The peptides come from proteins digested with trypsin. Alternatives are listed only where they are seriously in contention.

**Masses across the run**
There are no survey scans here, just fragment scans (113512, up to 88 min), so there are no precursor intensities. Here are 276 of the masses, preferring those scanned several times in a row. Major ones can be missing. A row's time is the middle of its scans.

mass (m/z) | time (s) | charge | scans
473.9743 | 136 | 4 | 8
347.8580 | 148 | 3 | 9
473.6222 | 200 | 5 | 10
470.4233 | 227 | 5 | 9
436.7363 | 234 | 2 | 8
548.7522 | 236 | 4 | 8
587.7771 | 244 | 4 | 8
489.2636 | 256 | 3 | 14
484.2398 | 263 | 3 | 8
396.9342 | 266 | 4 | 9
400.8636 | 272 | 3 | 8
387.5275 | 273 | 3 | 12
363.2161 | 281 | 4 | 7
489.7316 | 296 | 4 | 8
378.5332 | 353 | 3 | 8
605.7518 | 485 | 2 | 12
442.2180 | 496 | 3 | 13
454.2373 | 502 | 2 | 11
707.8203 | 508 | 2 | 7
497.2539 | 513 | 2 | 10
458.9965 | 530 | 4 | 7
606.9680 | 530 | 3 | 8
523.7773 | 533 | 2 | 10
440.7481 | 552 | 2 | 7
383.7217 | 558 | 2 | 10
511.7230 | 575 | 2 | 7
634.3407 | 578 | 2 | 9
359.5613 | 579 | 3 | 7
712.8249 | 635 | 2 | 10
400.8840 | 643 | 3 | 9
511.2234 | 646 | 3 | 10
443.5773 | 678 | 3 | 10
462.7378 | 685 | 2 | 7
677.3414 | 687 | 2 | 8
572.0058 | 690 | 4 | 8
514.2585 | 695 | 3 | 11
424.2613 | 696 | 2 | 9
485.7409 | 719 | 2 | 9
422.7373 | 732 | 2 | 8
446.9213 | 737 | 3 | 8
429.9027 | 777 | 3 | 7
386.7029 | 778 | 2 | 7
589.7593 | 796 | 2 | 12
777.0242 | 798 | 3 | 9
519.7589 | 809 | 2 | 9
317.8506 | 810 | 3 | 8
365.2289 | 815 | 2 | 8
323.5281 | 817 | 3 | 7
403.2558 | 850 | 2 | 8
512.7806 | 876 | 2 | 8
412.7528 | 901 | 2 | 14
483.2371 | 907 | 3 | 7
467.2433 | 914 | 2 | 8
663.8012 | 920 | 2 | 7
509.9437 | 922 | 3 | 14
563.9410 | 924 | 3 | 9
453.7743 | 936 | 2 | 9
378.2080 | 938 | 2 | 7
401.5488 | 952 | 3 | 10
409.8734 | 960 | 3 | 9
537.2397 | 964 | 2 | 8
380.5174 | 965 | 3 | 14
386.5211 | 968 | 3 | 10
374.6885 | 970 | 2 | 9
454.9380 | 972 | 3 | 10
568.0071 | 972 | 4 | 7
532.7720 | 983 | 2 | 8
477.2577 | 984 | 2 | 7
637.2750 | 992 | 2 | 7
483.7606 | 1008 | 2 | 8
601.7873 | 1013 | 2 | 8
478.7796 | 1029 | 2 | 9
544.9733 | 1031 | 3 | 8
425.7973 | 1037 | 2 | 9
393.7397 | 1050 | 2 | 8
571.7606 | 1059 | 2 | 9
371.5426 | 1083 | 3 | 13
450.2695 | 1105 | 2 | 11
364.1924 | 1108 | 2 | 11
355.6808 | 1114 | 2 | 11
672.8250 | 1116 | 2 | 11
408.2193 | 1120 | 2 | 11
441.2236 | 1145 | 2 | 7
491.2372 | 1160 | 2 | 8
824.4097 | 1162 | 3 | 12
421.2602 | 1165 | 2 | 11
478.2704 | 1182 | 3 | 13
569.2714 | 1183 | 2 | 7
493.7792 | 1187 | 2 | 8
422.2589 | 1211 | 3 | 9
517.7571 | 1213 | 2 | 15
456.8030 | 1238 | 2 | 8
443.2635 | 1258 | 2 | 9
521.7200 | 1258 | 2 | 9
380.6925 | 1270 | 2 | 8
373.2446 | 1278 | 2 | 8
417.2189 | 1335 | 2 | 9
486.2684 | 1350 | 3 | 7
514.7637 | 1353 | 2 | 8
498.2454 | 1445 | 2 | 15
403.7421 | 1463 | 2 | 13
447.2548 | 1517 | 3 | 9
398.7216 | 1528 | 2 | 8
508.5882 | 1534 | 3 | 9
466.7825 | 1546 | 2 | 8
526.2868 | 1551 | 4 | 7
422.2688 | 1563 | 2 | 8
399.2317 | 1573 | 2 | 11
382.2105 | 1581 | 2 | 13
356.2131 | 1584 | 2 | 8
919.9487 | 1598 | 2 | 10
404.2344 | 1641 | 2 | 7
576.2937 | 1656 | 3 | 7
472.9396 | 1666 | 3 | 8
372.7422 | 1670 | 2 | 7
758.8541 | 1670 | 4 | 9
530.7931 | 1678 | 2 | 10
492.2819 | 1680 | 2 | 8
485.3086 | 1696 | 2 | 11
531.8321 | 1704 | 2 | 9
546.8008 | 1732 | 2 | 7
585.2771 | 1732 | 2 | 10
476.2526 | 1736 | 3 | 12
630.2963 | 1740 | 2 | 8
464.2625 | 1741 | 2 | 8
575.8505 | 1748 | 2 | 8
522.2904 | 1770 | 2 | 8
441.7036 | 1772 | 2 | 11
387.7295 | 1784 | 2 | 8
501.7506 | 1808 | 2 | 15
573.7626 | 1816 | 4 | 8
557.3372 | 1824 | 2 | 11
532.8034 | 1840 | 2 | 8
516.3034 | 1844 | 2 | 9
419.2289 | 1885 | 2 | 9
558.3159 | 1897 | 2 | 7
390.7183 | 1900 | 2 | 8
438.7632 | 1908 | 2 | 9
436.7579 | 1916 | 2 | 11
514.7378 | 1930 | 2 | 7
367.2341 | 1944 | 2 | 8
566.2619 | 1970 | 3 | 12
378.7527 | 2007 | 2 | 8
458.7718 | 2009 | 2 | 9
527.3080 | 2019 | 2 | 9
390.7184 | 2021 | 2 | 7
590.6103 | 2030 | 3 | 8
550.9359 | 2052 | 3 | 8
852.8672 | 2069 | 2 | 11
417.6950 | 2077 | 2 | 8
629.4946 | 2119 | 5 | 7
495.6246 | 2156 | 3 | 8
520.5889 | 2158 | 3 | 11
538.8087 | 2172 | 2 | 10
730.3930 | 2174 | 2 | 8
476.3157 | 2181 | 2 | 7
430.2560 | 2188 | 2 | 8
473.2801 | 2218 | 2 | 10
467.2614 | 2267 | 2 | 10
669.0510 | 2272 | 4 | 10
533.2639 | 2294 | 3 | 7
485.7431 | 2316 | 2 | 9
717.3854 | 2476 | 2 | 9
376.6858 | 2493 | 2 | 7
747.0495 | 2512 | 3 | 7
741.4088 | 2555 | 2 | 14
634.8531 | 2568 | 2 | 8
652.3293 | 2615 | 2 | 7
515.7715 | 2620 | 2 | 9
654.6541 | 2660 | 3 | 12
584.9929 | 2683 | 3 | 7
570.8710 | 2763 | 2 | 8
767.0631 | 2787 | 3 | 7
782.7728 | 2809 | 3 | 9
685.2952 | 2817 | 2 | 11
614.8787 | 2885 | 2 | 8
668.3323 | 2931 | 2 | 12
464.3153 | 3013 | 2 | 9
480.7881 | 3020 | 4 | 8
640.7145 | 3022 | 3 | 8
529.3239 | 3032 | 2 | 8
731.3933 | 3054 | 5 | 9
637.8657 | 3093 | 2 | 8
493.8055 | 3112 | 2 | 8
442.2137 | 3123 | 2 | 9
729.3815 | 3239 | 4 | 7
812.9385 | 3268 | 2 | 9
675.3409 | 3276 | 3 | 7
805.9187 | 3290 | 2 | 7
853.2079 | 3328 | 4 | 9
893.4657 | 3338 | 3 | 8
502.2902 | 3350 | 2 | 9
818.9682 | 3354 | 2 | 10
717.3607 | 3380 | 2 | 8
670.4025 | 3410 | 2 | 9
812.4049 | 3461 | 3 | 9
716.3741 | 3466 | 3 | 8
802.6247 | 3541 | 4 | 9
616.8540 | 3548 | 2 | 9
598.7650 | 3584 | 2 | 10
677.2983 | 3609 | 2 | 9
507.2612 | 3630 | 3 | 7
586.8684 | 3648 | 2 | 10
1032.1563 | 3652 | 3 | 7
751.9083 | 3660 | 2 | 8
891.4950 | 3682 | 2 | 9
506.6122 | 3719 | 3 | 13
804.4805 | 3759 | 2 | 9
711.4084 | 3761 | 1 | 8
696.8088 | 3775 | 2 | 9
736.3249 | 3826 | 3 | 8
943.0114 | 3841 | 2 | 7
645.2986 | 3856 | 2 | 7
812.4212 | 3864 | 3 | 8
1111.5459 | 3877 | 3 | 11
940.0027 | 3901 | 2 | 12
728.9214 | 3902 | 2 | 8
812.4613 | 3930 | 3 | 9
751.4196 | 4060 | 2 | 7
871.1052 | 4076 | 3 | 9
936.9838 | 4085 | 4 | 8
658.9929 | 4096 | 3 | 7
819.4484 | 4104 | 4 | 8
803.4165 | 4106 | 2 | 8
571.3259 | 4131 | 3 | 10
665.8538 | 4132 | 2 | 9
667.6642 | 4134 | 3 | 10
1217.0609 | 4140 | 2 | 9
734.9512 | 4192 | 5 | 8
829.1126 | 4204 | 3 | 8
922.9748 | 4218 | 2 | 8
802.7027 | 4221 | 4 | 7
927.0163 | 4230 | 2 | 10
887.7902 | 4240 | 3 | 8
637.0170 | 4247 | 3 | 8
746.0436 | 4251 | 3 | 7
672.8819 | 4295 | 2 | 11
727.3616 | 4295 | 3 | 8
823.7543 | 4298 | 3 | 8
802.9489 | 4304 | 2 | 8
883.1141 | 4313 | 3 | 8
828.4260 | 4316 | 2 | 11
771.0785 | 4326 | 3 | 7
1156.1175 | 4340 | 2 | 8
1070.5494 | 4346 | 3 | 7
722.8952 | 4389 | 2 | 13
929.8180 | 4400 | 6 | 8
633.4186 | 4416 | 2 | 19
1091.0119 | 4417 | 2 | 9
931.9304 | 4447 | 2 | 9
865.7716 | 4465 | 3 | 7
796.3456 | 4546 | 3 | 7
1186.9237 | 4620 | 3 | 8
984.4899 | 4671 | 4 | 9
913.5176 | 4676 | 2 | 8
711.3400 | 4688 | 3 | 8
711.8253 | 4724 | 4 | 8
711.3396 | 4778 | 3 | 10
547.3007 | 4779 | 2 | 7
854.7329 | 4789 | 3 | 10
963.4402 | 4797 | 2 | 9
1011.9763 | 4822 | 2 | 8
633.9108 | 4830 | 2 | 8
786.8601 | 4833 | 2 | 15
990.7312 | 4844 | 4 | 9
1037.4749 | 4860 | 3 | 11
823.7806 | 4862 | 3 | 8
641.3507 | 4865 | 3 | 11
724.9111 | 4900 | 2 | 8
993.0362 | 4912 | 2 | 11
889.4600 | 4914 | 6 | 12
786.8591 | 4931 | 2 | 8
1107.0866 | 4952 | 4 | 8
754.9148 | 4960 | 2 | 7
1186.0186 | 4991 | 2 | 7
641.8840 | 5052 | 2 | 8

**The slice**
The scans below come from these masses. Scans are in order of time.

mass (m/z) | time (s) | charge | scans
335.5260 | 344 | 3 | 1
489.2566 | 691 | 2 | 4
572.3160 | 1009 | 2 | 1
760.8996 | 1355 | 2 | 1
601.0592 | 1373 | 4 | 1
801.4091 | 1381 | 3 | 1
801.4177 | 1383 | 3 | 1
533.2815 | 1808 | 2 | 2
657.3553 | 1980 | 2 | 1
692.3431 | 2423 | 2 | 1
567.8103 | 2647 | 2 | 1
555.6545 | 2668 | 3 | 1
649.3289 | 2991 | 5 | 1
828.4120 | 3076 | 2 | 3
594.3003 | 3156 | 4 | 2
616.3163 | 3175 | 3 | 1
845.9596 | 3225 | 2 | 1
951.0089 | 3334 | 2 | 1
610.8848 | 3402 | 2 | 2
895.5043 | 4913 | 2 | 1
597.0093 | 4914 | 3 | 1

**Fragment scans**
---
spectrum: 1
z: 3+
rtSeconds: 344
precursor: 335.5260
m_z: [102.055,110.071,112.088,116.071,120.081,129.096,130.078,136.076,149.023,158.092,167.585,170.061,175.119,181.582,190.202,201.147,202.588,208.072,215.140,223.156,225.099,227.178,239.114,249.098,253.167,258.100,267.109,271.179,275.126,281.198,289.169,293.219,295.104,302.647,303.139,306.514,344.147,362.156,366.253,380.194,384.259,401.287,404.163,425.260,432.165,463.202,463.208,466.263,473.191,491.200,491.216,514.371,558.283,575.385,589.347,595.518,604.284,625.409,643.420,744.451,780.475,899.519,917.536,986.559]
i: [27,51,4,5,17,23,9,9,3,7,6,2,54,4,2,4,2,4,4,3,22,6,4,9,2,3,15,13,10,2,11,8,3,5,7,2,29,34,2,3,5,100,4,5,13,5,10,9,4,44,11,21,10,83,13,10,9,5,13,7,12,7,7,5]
Peptide matches:
* SHHEILLR, probability 99%
Fragment ions: 102.055 [Imm-E], 110.071 [Imm-H], 112.088 [Imm-R-NH3], 158.092 [y1-NH3], 175.119 [y1], 181.582 [b3(2+)], 201.147 [y3(2+)], 225.099 [b2], 239.114 [int. HE-CO], 249.098 [int. HE-H2O], 267.109 [int. HE], 271.179 [y2-NH3], 275.126 [int. HH], 302.647 [b5(2+)], 306.514 [y7(3+)], 344.147 [b3-H2O], 362.156 [b3], 380.194 [int. HEI], 384.259 [y3-NH3], 401.287 [y3], 463.208 [a4], 473.191 [b4-H2O], 491.200 [b4], 514.371 [y4], 604.284 [b5], 625.409 [y5-H2O], 643.420 [y5], 780.475 [y6], 899.519 [y7-H2O], 917.536 [y7]

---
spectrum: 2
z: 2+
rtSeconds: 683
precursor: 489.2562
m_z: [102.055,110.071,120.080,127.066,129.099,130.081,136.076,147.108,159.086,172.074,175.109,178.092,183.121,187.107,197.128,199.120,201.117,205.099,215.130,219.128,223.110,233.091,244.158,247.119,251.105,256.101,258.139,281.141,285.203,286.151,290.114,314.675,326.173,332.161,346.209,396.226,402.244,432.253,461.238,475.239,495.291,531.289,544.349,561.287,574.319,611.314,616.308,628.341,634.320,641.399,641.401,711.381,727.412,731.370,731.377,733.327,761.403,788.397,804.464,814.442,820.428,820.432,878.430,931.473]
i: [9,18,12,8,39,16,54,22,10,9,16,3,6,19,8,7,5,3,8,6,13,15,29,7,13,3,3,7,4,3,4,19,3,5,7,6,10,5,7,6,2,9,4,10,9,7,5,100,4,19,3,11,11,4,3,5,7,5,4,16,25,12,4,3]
Peptide matches:
* YSVPEVQR, probability 99%
Fragment ions: 102.055 [Imm-E], 136.076 [Imm-Y], 223.110 [a2], 233.091 [b2-H2O], 251.105 [b2], 286.151 [y2-NH3], 314.675 [y5(2+)], 326.173 [int. VPE], 332.161 [b3-H2O], 402.244 [y3], 531.289 [y4], 611.314 [y5-NH3], 628.341 [y5], 727.412 [y6], 814.442 [y7]

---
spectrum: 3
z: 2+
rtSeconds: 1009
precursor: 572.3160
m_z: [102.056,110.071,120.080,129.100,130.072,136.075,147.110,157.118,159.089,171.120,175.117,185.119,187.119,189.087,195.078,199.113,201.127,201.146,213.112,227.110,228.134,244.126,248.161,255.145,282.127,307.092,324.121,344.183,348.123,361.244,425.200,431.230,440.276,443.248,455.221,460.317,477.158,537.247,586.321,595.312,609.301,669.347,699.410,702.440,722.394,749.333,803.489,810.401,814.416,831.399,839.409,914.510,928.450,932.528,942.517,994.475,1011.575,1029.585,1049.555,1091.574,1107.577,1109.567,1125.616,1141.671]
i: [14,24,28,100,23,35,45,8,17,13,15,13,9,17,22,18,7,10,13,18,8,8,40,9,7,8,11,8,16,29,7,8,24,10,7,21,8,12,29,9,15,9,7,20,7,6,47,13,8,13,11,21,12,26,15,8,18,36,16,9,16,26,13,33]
Peptide matches:
* NPETEIVITK, probability 99%
Fragment ions: 102.056 [Imm-E], 147.110 [y1], 195.078 [b2-NH3], 248.161 [y2], 324.121 [b3-NH3], 344.183 [int. TEI], 361.244 [y3], 443.248 [int. TEIV], 460.317 [y4], 669.347 [int. PETEIV], 702.440 [y6], 803.489 [y7], 914.510 [y8-H2O], 932.528 [y8], 1011.575 [y9-H2O], 1029.585 [y9]

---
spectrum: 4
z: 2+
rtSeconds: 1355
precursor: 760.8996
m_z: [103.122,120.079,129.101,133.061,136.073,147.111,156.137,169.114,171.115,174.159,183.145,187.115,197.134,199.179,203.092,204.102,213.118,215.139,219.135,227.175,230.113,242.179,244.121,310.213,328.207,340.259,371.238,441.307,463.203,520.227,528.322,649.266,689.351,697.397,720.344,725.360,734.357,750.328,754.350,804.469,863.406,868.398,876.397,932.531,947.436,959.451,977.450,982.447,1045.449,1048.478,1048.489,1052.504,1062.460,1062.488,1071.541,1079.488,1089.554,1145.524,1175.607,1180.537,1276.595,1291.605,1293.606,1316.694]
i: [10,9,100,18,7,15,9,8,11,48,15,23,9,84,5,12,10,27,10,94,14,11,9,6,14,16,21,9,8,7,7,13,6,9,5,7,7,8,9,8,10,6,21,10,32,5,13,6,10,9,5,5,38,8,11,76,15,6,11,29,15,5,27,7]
Peptide matches:
* ILLTPNNHGELNAN selected as M+1, probability 99%
Fragment ions: 133.061 [y1], 199.179 [a2], 215.139 [int. LT], 227.175 [b2], 340.259 [b3], 441.307 [b4], 463.203 [int. PNNH], 520.227 [int. PNNHG], 649.266 [int. PNNHGE], 754.350 [y7], 868.398 [y8], 982.447 [y9], 1062.460 [y10-NH3], 1071.541 [b10-H2O], 1079.488 [y10], 1089.554 [b10], 1180.537 [y11], 1276.595 [y12-NH3], 1293.606 [y12], 1316.694 [b12]

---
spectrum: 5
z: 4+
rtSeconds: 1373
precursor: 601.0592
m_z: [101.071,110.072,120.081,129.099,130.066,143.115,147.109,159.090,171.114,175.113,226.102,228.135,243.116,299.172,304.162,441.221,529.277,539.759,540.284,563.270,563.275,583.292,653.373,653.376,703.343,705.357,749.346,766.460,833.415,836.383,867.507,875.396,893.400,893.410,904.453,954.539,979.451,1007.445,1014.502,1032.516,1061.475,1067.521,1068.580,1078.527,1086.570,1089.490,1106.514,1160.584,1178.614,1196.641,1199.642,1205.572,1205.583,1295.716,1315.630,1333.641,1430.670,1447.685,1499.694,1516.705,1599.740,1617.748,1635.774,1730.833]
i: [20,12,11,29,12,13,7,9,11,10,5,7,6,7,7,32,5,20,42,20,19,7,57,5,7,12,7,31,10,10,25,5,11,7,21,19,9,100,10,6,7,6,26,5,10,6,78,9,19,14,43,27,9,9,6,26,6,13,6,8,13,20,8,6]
Peptide matches:
* HRGPDWSGNVVQNSTILVHER, probability 99%
Fragment ions: 101.071 [Imm-Q], 110.072 [Imm-H], 159.090 [Imm-W], 228.135 [int. VQ], 304.162 [y2], 441.221 [y3], 540.284 [y4], 563.270 [b5], 653.373 [y5], 749.346 [b6], 766.460 [y6], 836.383 [b7], 867.507 [y7], 875.396 [b8-H2O], 893.400 [b8], 954.539 [y8], 979.451 [a9], 1007.445 [b9], 1068.580 [y9], 1089.490 [b10-NH3], 1106.514 [b10], 1196.641 [y10], 1205.583 [b11], 1295.716 [y11], 1315.630 [b12-H2O], 1333.641 [b12], 1430.670 [b13-NH3], 1447.685 [b13], 1516.705 [b14-H2O], 1617.748 [b15-H2O], 1635.774 [b15], 1730.833 [b16-H2O]
Likely co-fragmented peptide: GLQAQWDSVAK (2+, m/z 601.81): 171.114 [b2], 299.172 [b3], 705.357 [y6], 833.415 [y7], 904.453 [y8], 1032.516 [y9]

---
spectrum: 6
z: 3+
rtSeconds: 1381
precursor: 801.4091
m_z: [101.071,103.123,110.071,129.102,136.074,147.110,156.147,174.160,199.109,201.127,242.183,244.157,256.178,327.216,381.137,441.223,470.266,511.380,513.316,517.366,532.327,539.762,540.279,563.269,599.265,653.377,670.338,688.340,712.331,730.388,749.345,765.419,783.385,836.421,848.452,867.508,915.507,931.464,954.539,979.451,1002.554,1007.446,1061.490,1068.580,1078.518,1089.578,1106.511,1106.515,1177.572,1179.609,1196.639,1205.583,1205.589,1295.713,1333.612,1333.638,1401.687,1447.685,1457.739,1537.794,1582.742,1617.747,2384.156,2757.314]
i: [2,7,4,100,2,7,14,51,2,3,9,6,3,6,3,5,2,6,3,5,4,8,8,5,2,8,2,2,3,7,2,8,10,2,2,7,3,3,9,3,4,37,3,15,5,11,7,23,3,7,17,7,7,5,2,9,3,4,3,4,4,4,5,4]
Peptide matches:
* HRGPDWSGNVVQNSTILVHER selected as M+1, probability 99%
Fragment ions: 101.071 [Imm-Q], 110.071 [Imm-H], 441.223 [y3], 563.269 [b5], 653.377 [y5], 749.345 [b6], 867.508 [y7], 931.464 [b17(2+)], 954.539 [y8], 979.451 [a9], 1007.446 [b9], 1068.580 [y9], 1078.518 [a10], 1106.511 [b10], 1179.609 [y10-NH3], 1196.639 [y10], 1205.583 [b11], 1295.713 [y11], 1333.638 [b12], 1447.685 [b13], 1617.747 [b15-H2O]

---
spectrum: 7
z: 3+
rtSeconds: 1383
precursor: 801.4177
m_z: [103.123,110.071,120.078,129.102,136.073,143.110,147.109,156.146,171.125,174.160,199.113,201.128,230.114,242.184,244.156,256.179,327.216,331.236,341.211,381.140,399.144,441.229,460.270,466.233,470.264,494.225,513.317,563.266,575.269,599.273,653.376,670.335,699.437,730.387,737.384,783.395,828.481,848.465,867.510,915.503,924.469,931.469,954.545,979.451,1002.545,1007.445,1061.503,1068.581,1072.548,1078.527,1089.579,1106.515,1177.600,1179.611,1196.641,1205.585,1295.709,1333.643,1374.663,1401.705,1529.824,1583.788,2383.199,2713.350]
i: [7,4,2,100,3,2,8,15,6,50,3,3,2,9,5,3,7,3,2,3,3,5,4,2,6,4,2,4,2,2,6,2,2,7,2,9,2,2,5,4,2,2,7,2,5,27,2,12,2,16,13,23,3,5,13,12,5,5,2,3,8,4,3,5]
Peptide matches:
* HRGPDWSGNVVQNSTILVHER selected as M+1, probability 90%
Fragment ions: 110.071 [Imm-H], 563.266 [b5], 653.376 [y5], 867.510 [y7], 931.469 [b17(2+)], 954.545 [y8], 979.451 [a9], 1007.445 [b9], 1068.581 [y9], 1078.527 [a10], 1106.515 [b10], 1179.611 [y10-NH3], 1196.641 [y10], 1205.585 [b11], 1295.709 [y11], 1333.643 [b12]

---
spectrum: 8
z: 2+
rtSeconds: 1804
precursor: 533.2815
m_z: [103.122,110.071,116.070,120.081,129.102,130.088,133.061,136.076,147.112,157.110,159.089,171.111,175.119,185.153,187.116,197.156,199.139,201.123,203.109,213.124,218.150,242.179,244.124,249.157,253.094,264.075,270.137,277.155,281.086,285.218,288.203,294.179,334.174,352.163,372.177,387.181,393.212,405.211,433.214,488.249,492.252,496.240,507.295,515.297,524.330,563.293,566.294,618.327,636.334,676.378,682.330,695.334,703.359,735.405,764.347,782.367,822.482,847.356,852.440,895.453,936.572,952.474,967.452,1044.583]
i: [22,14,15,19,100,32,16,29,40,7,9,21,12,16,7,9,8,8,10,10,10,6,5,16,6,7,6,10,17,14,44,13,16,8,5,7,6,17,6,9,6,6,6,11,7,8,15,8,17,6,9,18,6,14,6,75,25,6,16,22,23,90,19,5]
Peptide matches:
* IGLSEYDLR, probability 99%
Fragment ions: 136.076 [Imm-Y], 171.111 [b2], 175.119 [y1], 288.203 [y2], 566.294 [y4], 695.334 [y5], 782.367 [y6], 895.453 [y7], 952.474 [y8]

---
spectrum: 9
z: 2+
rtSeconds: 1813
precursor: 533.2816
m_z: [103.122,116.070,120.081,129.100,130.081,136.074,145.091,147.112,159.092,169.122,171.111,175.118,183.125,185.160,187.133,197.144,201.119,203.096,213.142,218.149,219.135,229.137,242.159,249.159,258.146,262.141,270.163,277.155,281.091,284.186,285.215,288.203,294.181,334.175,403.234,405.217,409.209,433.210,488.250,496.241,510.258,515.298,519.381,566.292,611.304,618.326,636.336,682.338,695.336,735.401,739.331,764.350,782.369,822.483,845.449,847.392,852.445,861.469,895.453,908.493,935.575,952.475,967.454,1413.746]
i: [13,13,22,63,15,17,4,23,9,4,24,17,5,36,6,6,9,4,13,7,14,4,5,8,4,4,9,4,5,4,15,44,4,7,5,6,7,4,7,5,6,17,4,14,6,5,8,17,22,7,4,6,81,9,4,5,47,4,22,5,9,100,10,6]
Same precursor as scan 8 and at about the same time. Recurring here: that scan's b2, y1, y2, y4, y5, y6, y7 and y8.
Peptide matches:
* IGLSEYDLR, probability 99%
Fragment ions: 136.074 [Imm-Y], 171.111 [b2], 175.118 [y1], 258.146 [int. GLS], 288.203 [y2], 403.234 [y3], 566.292 [y4], 695.336 [y5], 782.369 [y6], 895.453 [y7], 952.475 [y8]
Likely co-fragmented peptide: IVGIATTFDK (2+, m/z 532.80): 147.112 [y1], 262.141 [y2], 409.209 [y3], 510.258 [y4], 611.304 [y5], 682.338 [y6], 852.445 [y8]

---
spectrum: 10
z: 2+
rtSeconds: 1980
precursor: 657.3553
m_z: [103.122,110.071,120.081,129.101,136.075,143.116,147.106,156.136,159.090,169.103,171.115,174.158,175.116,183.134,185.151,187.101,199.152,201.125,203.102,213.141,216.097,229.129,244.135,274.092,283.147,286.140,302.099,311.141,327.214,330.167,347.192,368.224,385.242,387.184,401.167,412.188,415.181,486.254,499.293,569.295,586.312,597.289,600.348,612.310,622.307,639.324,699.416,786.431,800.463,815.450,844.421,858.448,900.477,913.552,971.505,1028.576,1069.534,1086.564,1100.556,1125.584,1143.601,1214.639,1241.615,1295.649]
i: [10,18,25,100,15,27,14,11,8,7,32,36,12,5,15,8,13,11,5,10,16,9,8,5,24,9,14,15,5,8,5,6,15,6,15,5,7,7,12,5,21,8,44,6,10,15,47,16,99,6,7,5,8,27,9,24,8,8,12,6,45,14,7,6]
Peptide matches:
* VADDLTVTNPLR, probability 99%
Fragment ions: 143.116 [a2], 171.115 [b2], 201.125 [int. TV], 216.097 [int. TN], 286.140 [b3], 302.099 [int. ADD], 330.167 [int. DLT], 401.167 [b4], 415.181 [int. ADDL], 597.289 [b6-H2O], 600.348 [y5], 699.416 [y6], 800.463 [y7], 913.552 [y8], 1028.576 [y9], 1125.584 [y10-H2O], 1143.601 [y10], 1214.639 [y11]

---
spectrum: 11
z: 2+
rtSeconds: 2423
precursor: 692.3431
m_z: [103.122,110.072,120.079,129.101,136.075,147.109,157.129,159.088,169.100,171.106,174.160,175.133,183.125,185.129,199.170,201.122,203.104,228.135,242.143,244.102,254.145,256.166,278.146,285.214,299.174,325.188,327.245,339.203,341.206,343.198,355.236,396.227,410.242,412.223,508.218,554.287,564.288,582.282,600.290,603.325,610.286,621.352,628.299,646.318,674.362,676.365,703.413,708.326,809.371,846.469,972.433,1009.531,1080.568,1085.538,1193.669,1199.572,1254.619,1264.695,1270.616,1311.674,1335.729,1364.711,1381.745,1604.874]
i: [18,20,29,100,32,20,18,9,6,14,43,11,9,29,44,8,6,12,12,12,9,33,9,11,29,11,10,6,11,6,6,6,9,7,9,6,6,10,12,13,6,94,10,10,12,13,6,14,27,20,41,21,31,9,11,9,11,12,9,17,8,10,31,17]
Peptide matches:
* IANLYTSIDDMK, probability 99%
Fragment ions: 136.075 [Imm-Y], 185.129 [b2], 299.174 [b3], 508.218 [y4], 600.290 [y10(2+)], 676.365 [b6], 708.326 [y6], 809.371 [y7], 972.433 [y8], 1085.538 [y9], 1199.572 [y10], 1270.616 [y11]

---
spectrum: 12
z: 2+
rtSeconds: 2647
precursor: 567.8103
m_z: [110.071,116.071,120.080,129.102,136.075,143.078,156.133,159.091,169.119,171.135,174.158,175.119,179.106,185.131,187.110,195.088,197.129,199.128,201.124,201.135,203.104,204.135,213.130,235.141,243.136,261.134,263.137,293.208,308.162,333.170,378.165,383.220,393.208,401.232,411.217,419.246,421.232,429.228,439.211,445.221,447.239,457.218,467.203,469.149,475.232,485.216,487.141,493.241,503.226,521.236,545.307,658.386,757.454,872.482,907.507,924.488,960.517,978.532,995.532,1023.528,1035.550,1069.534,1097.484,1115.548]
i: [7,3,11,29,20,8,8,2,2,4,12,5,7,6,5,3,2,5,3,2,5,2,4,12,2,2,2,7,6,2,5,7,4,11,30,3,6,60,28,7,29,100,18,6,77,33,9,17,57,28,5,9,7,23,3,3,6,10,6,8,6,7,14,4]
Peptide matches:
* VYDVLEQLR, probability 90%
Fragment ions: 136.075 [Imm-Y], 175.119 [y1], 235.141 [a2], 263.137 [b2], 378.165 [b3], 545.307 [y4], 658.386 [y5], 757.454 [y6], 872.482 [y7], 960.517 [b8], 1035.550 [y8]

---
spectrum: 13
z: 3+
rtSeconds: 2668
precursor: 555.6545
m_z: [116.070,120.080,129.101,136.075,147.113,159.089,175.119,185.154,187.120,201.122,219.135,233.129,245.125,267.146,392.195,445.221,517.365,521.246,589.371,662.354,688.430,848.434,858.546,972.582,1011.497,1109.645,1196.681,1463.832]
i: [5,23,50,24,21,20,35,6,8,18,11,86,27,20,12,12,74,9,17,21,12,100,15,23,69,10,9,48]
Peptide matches:
* SIGPLSHNGLVTLSLR selected as M+1, probability 99%
Fragment ions: 175.119 [y1], 201.122 [b2], 589.371 [y5], 688.430 [y6], 858.546 [y8], 972.582 [y9], 1109.645 [y10], 1196.681 [y11], 1463.832 [y14]

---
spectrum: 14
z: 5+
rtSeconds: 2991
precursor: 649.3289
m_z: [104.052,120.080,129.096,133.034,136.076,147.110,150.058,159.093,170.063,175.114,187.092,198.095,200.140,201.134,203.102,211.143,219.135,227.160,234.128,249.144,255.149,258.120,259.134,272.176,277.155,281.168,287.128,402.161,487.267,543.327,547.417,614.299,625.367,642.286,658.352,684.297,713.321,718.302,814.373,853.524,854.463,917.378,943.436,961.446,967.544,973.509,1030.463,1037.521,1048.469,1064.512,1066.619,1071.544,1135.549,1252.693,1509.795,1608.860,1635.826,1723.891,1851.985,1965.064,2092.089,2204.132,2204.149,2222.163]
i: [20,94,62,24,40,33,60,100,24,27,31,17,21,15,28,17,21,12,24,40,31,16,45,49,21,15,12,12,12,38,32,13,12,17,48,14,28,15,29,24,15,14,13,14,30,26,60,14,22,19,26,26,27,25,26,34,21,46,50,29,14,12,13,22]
Peptide matches:
* ASGAFTGENSVEQIKDVGAEWVILGHSERR, probability 90%
Fragment ions: 120.080 [Imm-F], 159.093 [Imm-W], 402.161 [int. TGEN], 854.463 [y7], 967.544 [y8], 1066.619 [y9], 1252.693 [y10], 1509.795 [y13], 1608.860 [y14], 1723.891 [y15], 1851.985 [y16], 1965.064 [y17], 2204.149 [y19-H2O], 2222.163 [y19]

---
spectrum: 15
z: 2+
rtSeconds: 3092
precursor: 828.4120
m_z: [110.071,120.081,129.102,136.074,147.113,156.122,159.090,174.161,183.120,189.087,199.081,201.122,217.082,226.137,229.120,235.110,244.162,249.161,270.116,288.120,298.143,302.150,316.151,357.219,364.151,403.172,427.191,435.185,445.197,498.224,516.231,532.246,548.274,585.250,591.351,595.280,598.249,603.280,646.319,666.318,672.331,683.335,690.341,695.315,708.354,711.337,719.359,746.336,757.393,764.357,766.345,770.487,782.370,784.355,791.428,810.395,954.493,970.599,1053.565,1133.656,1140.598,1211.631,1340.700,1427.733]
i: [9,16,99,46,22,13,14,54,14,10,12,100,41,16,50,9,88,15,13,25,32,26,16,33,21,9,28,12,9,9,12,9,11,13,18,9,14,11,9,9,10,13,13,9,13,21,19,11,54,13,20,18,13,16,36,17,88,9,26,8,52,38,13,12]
Peptide matches:
* DLSEASVYAEYALPK, probability 99%
Fragment ions: 129.102 [y1-H2O], 136.074 [Imm-Y], 147.113 [y1], 189.087 [int. SE-CO], 201.122 [a2], 217.082 [int. SE], 229.120 [b2], 235.110 [int. YA], 244.162 [y2], 288.120 [int. SEA], 298.143 [b3-H2O], 316.151 [b3], 364.151 [int. YAE], 435.185 [int. AEYA], 445.197 [b4], 498.224 [b5-H2O], 516.231 [b5], 585.250 [b6-H2O], 591.351 [y5], 791.428 [y7], 954.493 [y8], 1053.565 [y9], 1140.598 [y10], 1211.631 [y11]

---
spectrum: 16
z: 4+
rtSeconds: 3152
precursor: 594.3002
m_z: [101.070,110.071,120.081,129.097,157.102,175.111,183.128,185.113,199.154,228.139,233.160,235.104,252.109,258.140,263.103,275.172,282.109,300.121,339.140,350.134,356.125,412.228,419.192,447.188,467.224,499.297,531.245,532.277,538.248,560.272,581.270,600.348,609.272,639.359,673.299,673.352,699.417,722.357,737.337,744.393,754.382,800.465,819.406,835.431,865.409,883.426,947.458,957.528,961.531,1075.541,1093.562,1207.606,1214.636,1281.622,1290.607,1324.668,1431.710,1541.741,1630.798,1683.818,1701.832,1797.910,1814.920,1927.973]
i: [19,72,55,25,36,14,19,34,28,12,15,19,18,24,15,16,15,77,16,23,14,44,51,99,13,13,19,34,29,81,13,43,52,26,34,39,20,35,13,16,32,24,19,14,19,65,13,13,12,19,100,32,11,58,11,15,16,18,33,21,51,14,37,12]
Peptide matches:
* PSDFILAAQSHNPIEDNLHQK, probability 99%
Fragment ions: 101.070 [Imm-Q], 110.071 [Imm-H], 120.081 [Imm-F], 252.109 [int. HN], 263.103 [int. DF], 275.172 [y2], 282.109 [b3-H2O], 300.121 [b3], 339.140 [int. SHN], 350.134 [int. SDF], 412.228 [y3], 419.192 [a4], 447.188 [b4], 532.277 [a5], 560.272 [b5], 639.359 [y5], 673.352 [b6], 744.393 [b7], 754.382 [y6], 865.409 [y7-H2O], 883.426 [y7], 1075.541 [y9-H2O], 1093.562 [y9], 1207.606 [y10], 1281.622 [b12], 1431.710 [y12], 1541.741 [y13-H2O], 1630.798 [y14], 1683.818 [y15-H2O], 1701.832 [y15], 1797.910 [y16-NH3], 1814.920 [y16]

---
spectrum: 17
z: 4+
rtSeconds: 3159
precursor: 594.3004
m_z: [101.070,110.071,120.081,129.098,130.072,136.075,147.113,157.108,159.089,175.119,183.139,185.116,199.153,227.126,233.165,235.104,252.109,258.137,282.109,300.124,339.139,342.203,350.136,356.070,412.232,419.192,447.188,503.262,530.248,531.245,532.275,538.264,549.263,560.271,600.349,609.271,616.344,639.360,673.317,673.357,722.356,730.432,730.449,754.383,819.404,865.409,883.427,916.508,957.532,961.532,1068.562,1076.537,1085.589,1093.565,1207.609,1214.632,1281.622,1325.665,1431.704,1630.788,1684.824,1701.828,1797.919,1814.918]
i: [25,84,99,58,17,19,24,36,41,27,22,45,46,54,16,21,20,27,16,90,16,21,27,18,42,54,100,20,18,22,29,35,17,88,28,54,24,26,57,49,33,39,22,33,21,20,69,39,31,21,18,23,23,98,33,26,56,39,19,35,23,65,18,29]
The same precursor as scan 16 and at about the same time. Shared peaks include that scan's y6, y7, y9, y10, y12, y14, y15 and y16.
Peptide matches:
* PSDFILAAQSHNPIEDNLHQK, probability 99%
Fragment ions: 101.070 [Imm-Q], 110.071 [Imm-H], 120.081 [Imm-F], 147.113 [y1], 252.109 [int. HN], 282.109 [b3-H2O], 300.124 [b3], 339.139 [int. SHN], 350.136 [int. SDF], 412.232 [y3], 419.192 [a4], 447.188 [b4], 532.275 [a5], 560.271 [b5], 639.360 [y5], 673.357 [b6], 754.383 [y6], 865.409 [y7-H2O], 883.427 [y7], 1076.537 [y9-NH3], 1093.565 [y9], 1207.609 [y10], 1281.622 [b12], 1431.704 [y12], 1630.788 [y14], 1684.824 [y15-NH3], 1701.828 [y15], 1814.918 [y16]

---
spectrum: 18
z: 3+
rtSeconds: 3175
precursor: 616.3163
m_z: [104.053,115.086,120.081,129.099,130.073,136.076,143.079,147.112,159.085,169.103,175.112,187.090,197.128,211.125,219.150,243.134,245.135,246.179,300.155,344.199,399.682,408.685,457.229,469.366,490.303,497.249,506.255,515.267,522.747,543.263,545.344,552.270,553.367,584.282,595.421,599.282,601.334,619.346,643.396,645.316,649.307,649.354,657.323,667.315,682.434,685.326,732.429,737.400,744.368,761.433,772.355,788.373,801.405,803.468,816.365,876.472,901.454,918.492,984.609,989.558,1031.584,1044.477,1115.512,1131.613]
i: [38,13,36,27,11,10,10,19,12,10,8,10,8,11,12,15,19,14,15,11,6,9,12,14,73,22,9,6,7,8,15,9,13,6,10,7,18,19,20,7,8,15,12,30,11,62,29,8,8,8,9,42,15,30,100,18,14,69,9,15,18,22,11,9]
Peptide matches:
* ARPGDSTMIDALEPFVK, probability 99%
Fragment ions: 104.053 [Imm-M], 120.081 [Imm-F], 147.112 [y1], 197.128 [y3(2+)], 243.134 [int. LE], 246.179 [y2], 300.155 [int. IDA], 344.199 [int. PFV], 399.682 [b8-H2O(2+)], 408.685 [b8(2+)], 490.303 [y4], 497.249 [b5], 522.747 [b10(2+)], 584.282 [b6], 601.334 [y5-H2O], 619.346 [y5], 667.315 [b7-H2O], 685.326 [b7], 732.429 [y6], 788.373 [a8], 801.405 [y15-H2O(2+)], 803.468 [y7], 816.365 [b8], 901.454 [y8-NH3], 918.492 [y8], 1031.584 [y9], 1044.477 [b10], 1115.512 [b11]

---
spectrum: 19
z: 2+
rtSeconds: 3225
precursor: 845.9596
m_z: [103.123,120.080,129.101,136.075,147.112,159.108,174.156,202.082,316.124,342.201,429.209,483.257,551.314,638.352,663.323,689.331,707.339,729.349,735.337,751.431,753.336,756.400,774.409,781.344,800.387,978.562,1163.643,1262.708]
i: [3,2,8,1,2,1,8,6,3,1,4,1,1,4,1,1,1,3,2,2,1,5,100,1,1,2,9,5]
Peptide matches:
* NSNLVGQNIISYLQK, probability 99%
Fragment ions: 129.101 [y1-H2O], 136.075 [Imm-Y], 147.112 [y1], 202.082 [b2], 316.124 [b3], 429.209 [b4], 551.314 [y4], 638.352 [y5], 751.431 [y6], 978.562 [y8], 1163.643 [y10], 1262.708 [y11]

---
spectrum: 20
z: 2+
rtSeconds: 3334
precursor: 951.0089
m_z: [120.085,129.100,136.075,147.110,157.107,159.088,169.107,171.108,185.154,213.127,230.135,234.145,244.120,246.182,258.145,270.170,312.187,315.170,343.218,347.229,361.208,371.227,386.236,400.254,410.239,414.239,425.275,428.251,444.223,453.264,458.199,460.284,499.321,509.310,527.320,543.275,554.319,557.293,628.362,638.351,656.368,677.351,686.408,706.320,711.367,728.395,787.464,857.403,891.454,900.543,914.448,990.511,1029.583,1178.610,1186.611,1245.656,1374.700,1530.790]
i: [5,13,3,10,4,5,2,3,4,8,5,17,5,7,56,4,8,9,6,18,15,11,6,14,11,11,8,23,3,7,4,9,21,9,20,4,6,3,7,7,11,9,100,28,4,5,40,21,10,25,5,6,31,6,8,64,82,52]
Peptide matches:
* SGLLGVESEELTPEIISK, probability 99%
Fragment ions: 147.110 [y1], 234.145 [y2], 258.145 [b3], 347.229 [y3], 371.227 [b4], 400.254 [a5], 410.239 [b5-H2O], 428.251 [b5], 499.321 [a6], 509.310 [b6-H2O], 527.320 [b6], 638.351 [b7-H2O], 656.368 [b7], 686.408 [y6], 787.464 [y7], 900.543 [y8], 1029.583 [y9], 1245.656 [y11], 1374.700 [y12], 1530.790 [y14]

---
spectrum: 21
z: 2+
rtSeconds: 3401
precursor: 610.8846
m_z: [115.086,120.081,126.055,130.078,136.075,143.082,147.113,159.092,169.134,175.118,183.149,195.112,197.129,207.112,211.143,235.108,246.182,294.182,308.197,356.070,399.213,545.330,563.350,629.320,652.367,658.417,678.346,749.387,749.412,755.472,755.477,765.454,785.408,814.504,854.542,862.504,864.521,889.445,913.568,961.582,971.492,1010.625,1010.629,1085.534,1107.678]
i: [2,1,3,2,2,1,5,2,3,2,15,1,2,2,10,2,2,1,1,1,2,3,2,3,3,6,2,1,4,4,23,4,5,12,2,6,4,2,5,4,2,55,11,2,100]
Peptide matches:
* IPPVGVIGELVK, probability 90%
* LPPVGVIGELVK, probability 5%
Leucine and isoleucine cannot be told apart here.
Fragment ions for the leading candidate: 147.113 [y1], 169.134 [int. PV-CO], 183.149 [a2], 195.112 [int. PP], 197.129 [int. PV], 211.143 [b2], 246.182 [y2], 294.182 [int. PPV], 308.197 [b3], 545.330 [y5], 563.350 [b6], 658.417 [y6], 814.504 [y8], 862.504 [b9], 913.568 [y9], 1010.625 [y10], 1107.678 [y11]
Likely co-fragmented peptide: AANDSFAANWGVMVSHR (3+, m/z 611.62): 143.082 [b2], 175.118 [y1], 399.213 [y3], 629.320 [y5], 785.408 [y7], 971.492 [y8], 1085.534 [y9]

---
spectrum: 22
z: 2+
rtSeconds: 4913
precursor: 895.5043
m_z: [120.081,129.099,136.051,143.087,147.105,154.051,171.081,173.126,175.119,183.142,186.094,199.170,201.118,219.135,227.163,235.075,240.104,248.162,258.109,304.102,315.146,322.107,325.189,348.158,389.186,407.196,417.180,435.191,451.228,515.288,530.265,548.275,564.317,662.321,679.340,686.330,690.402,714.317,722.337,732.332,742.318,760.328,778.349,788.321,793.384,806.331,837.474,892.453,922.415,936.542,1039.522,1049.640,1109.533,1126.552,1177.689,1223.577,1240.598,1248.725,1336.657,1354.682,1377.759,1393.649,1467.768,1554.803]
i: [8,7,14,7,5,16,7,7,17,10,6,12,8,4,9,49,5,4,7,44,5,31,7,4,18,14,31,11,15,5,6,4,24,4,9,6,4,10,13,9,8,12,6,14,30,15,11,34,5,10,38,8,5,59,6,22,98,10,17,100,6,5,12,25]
Peptide matches:
* LLGQEAQLVFDTLITK selected as M+1, probability 60%
* LLGQ[Deamidated]EAQLVFDTLITK, probability 30%
Either deamidation, or the instrument picked a heavier isotope.
Fragment ions for the leading candidate: 120.081 [Imm-F], 248.162 [y2], 690.402 [y6], 837.474 [y7], 936.542 [y8], 1049.640 [y9], 1177.689 [y10], 1248.725 [y11], 1377.759 [y12]

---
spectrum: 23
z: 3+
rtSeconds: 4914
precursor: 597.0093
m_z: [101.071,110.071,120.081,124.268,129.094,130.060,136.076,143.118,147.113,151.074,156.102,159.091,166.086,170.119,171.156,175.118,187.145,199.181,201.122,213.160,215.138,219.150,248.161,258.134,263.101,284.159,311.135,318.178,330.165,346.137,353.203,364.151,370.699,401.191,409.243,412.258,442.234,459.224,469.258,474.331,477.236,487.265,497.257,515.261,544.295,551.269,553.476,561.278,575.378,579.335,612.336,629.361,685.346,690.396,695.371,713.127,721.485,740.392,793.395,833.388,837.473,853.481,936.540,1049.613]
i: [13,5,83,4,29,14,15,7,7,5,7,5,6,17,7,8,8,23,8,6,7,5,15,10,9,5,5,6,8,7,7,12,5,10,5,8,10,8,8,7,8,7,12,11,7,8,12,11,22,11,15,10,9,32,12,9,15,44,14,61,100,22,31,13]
Peptide matches:
* LLGQEAQLVFDTLITK, probability 99%
Fragment ions: 101.071 [Imm-Q], 120.081 [Imm-F], 147.113 [y1], 187.145 [int. TL-CO], 199.181 [a2], 213.160 [int. LV], 215.138 [int. TL], 248.161 [y2], 263.101 [int. FD], 330.165 [int. DTL], 364.151 [int. FDT], 412.258 [b4], 442.234 [int. EAQL], 474.331 [y4], 477.236 [int. FDTL], 575.378 [y5], 612.336 [b6], 690.396 [y6], 740.392 [b7], 837.473 [y7], 853.481 [b8], 936.540 [y8]

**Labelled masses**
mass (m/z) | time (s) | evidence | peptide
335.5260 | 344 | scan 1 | SHHEILLR
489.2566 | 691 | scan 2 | YSVPEVQR
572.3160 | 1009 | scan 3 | NPETEIVITK
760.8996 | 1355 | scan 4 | ILLTPNNHGELNAN selected as M+1
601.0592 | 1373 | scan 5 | HRGPDWSGNVVQNSTILVHER
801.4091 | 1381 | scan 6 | HRGPDWSGNVVQNSTILVHER selected as M+1
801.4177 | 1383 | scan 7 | HRGPDWSGNVVQNSTILVHER selected as M+1
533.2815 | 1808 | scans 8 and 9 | IGLSEYDLR
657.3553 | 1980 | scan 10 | VADDLTVTNPLR
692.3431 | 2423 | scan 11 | IANLYTSIDDMK
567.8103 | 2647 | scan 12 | VYDVLEQLR
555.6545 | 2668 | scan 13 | SIGPLSHNGLVTLSLR selected as M+1
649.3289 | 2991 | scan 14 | ASGAFTGENSVEQIKDVGAEWVILGHSERR
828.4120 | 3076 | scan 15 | DLSEASVYAEYALPK
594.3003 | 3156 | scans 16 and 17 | PSDFILAAQSHNPIEDNLHQK
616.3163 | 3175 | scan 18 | ARPGDSTMIDALEPFVK
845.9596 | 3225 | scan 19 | NSNLVGQNIISYLQK
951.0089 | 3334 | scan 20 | SGLLGVESEELTPEIISK
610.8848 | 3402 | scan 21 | IPPVGVIGELVK
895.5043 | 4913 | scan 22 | LLGQEAQLVFDTLITK selected as M+1 (uncertain)
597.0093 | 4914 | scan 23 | LLGQEAQLVFDTLITK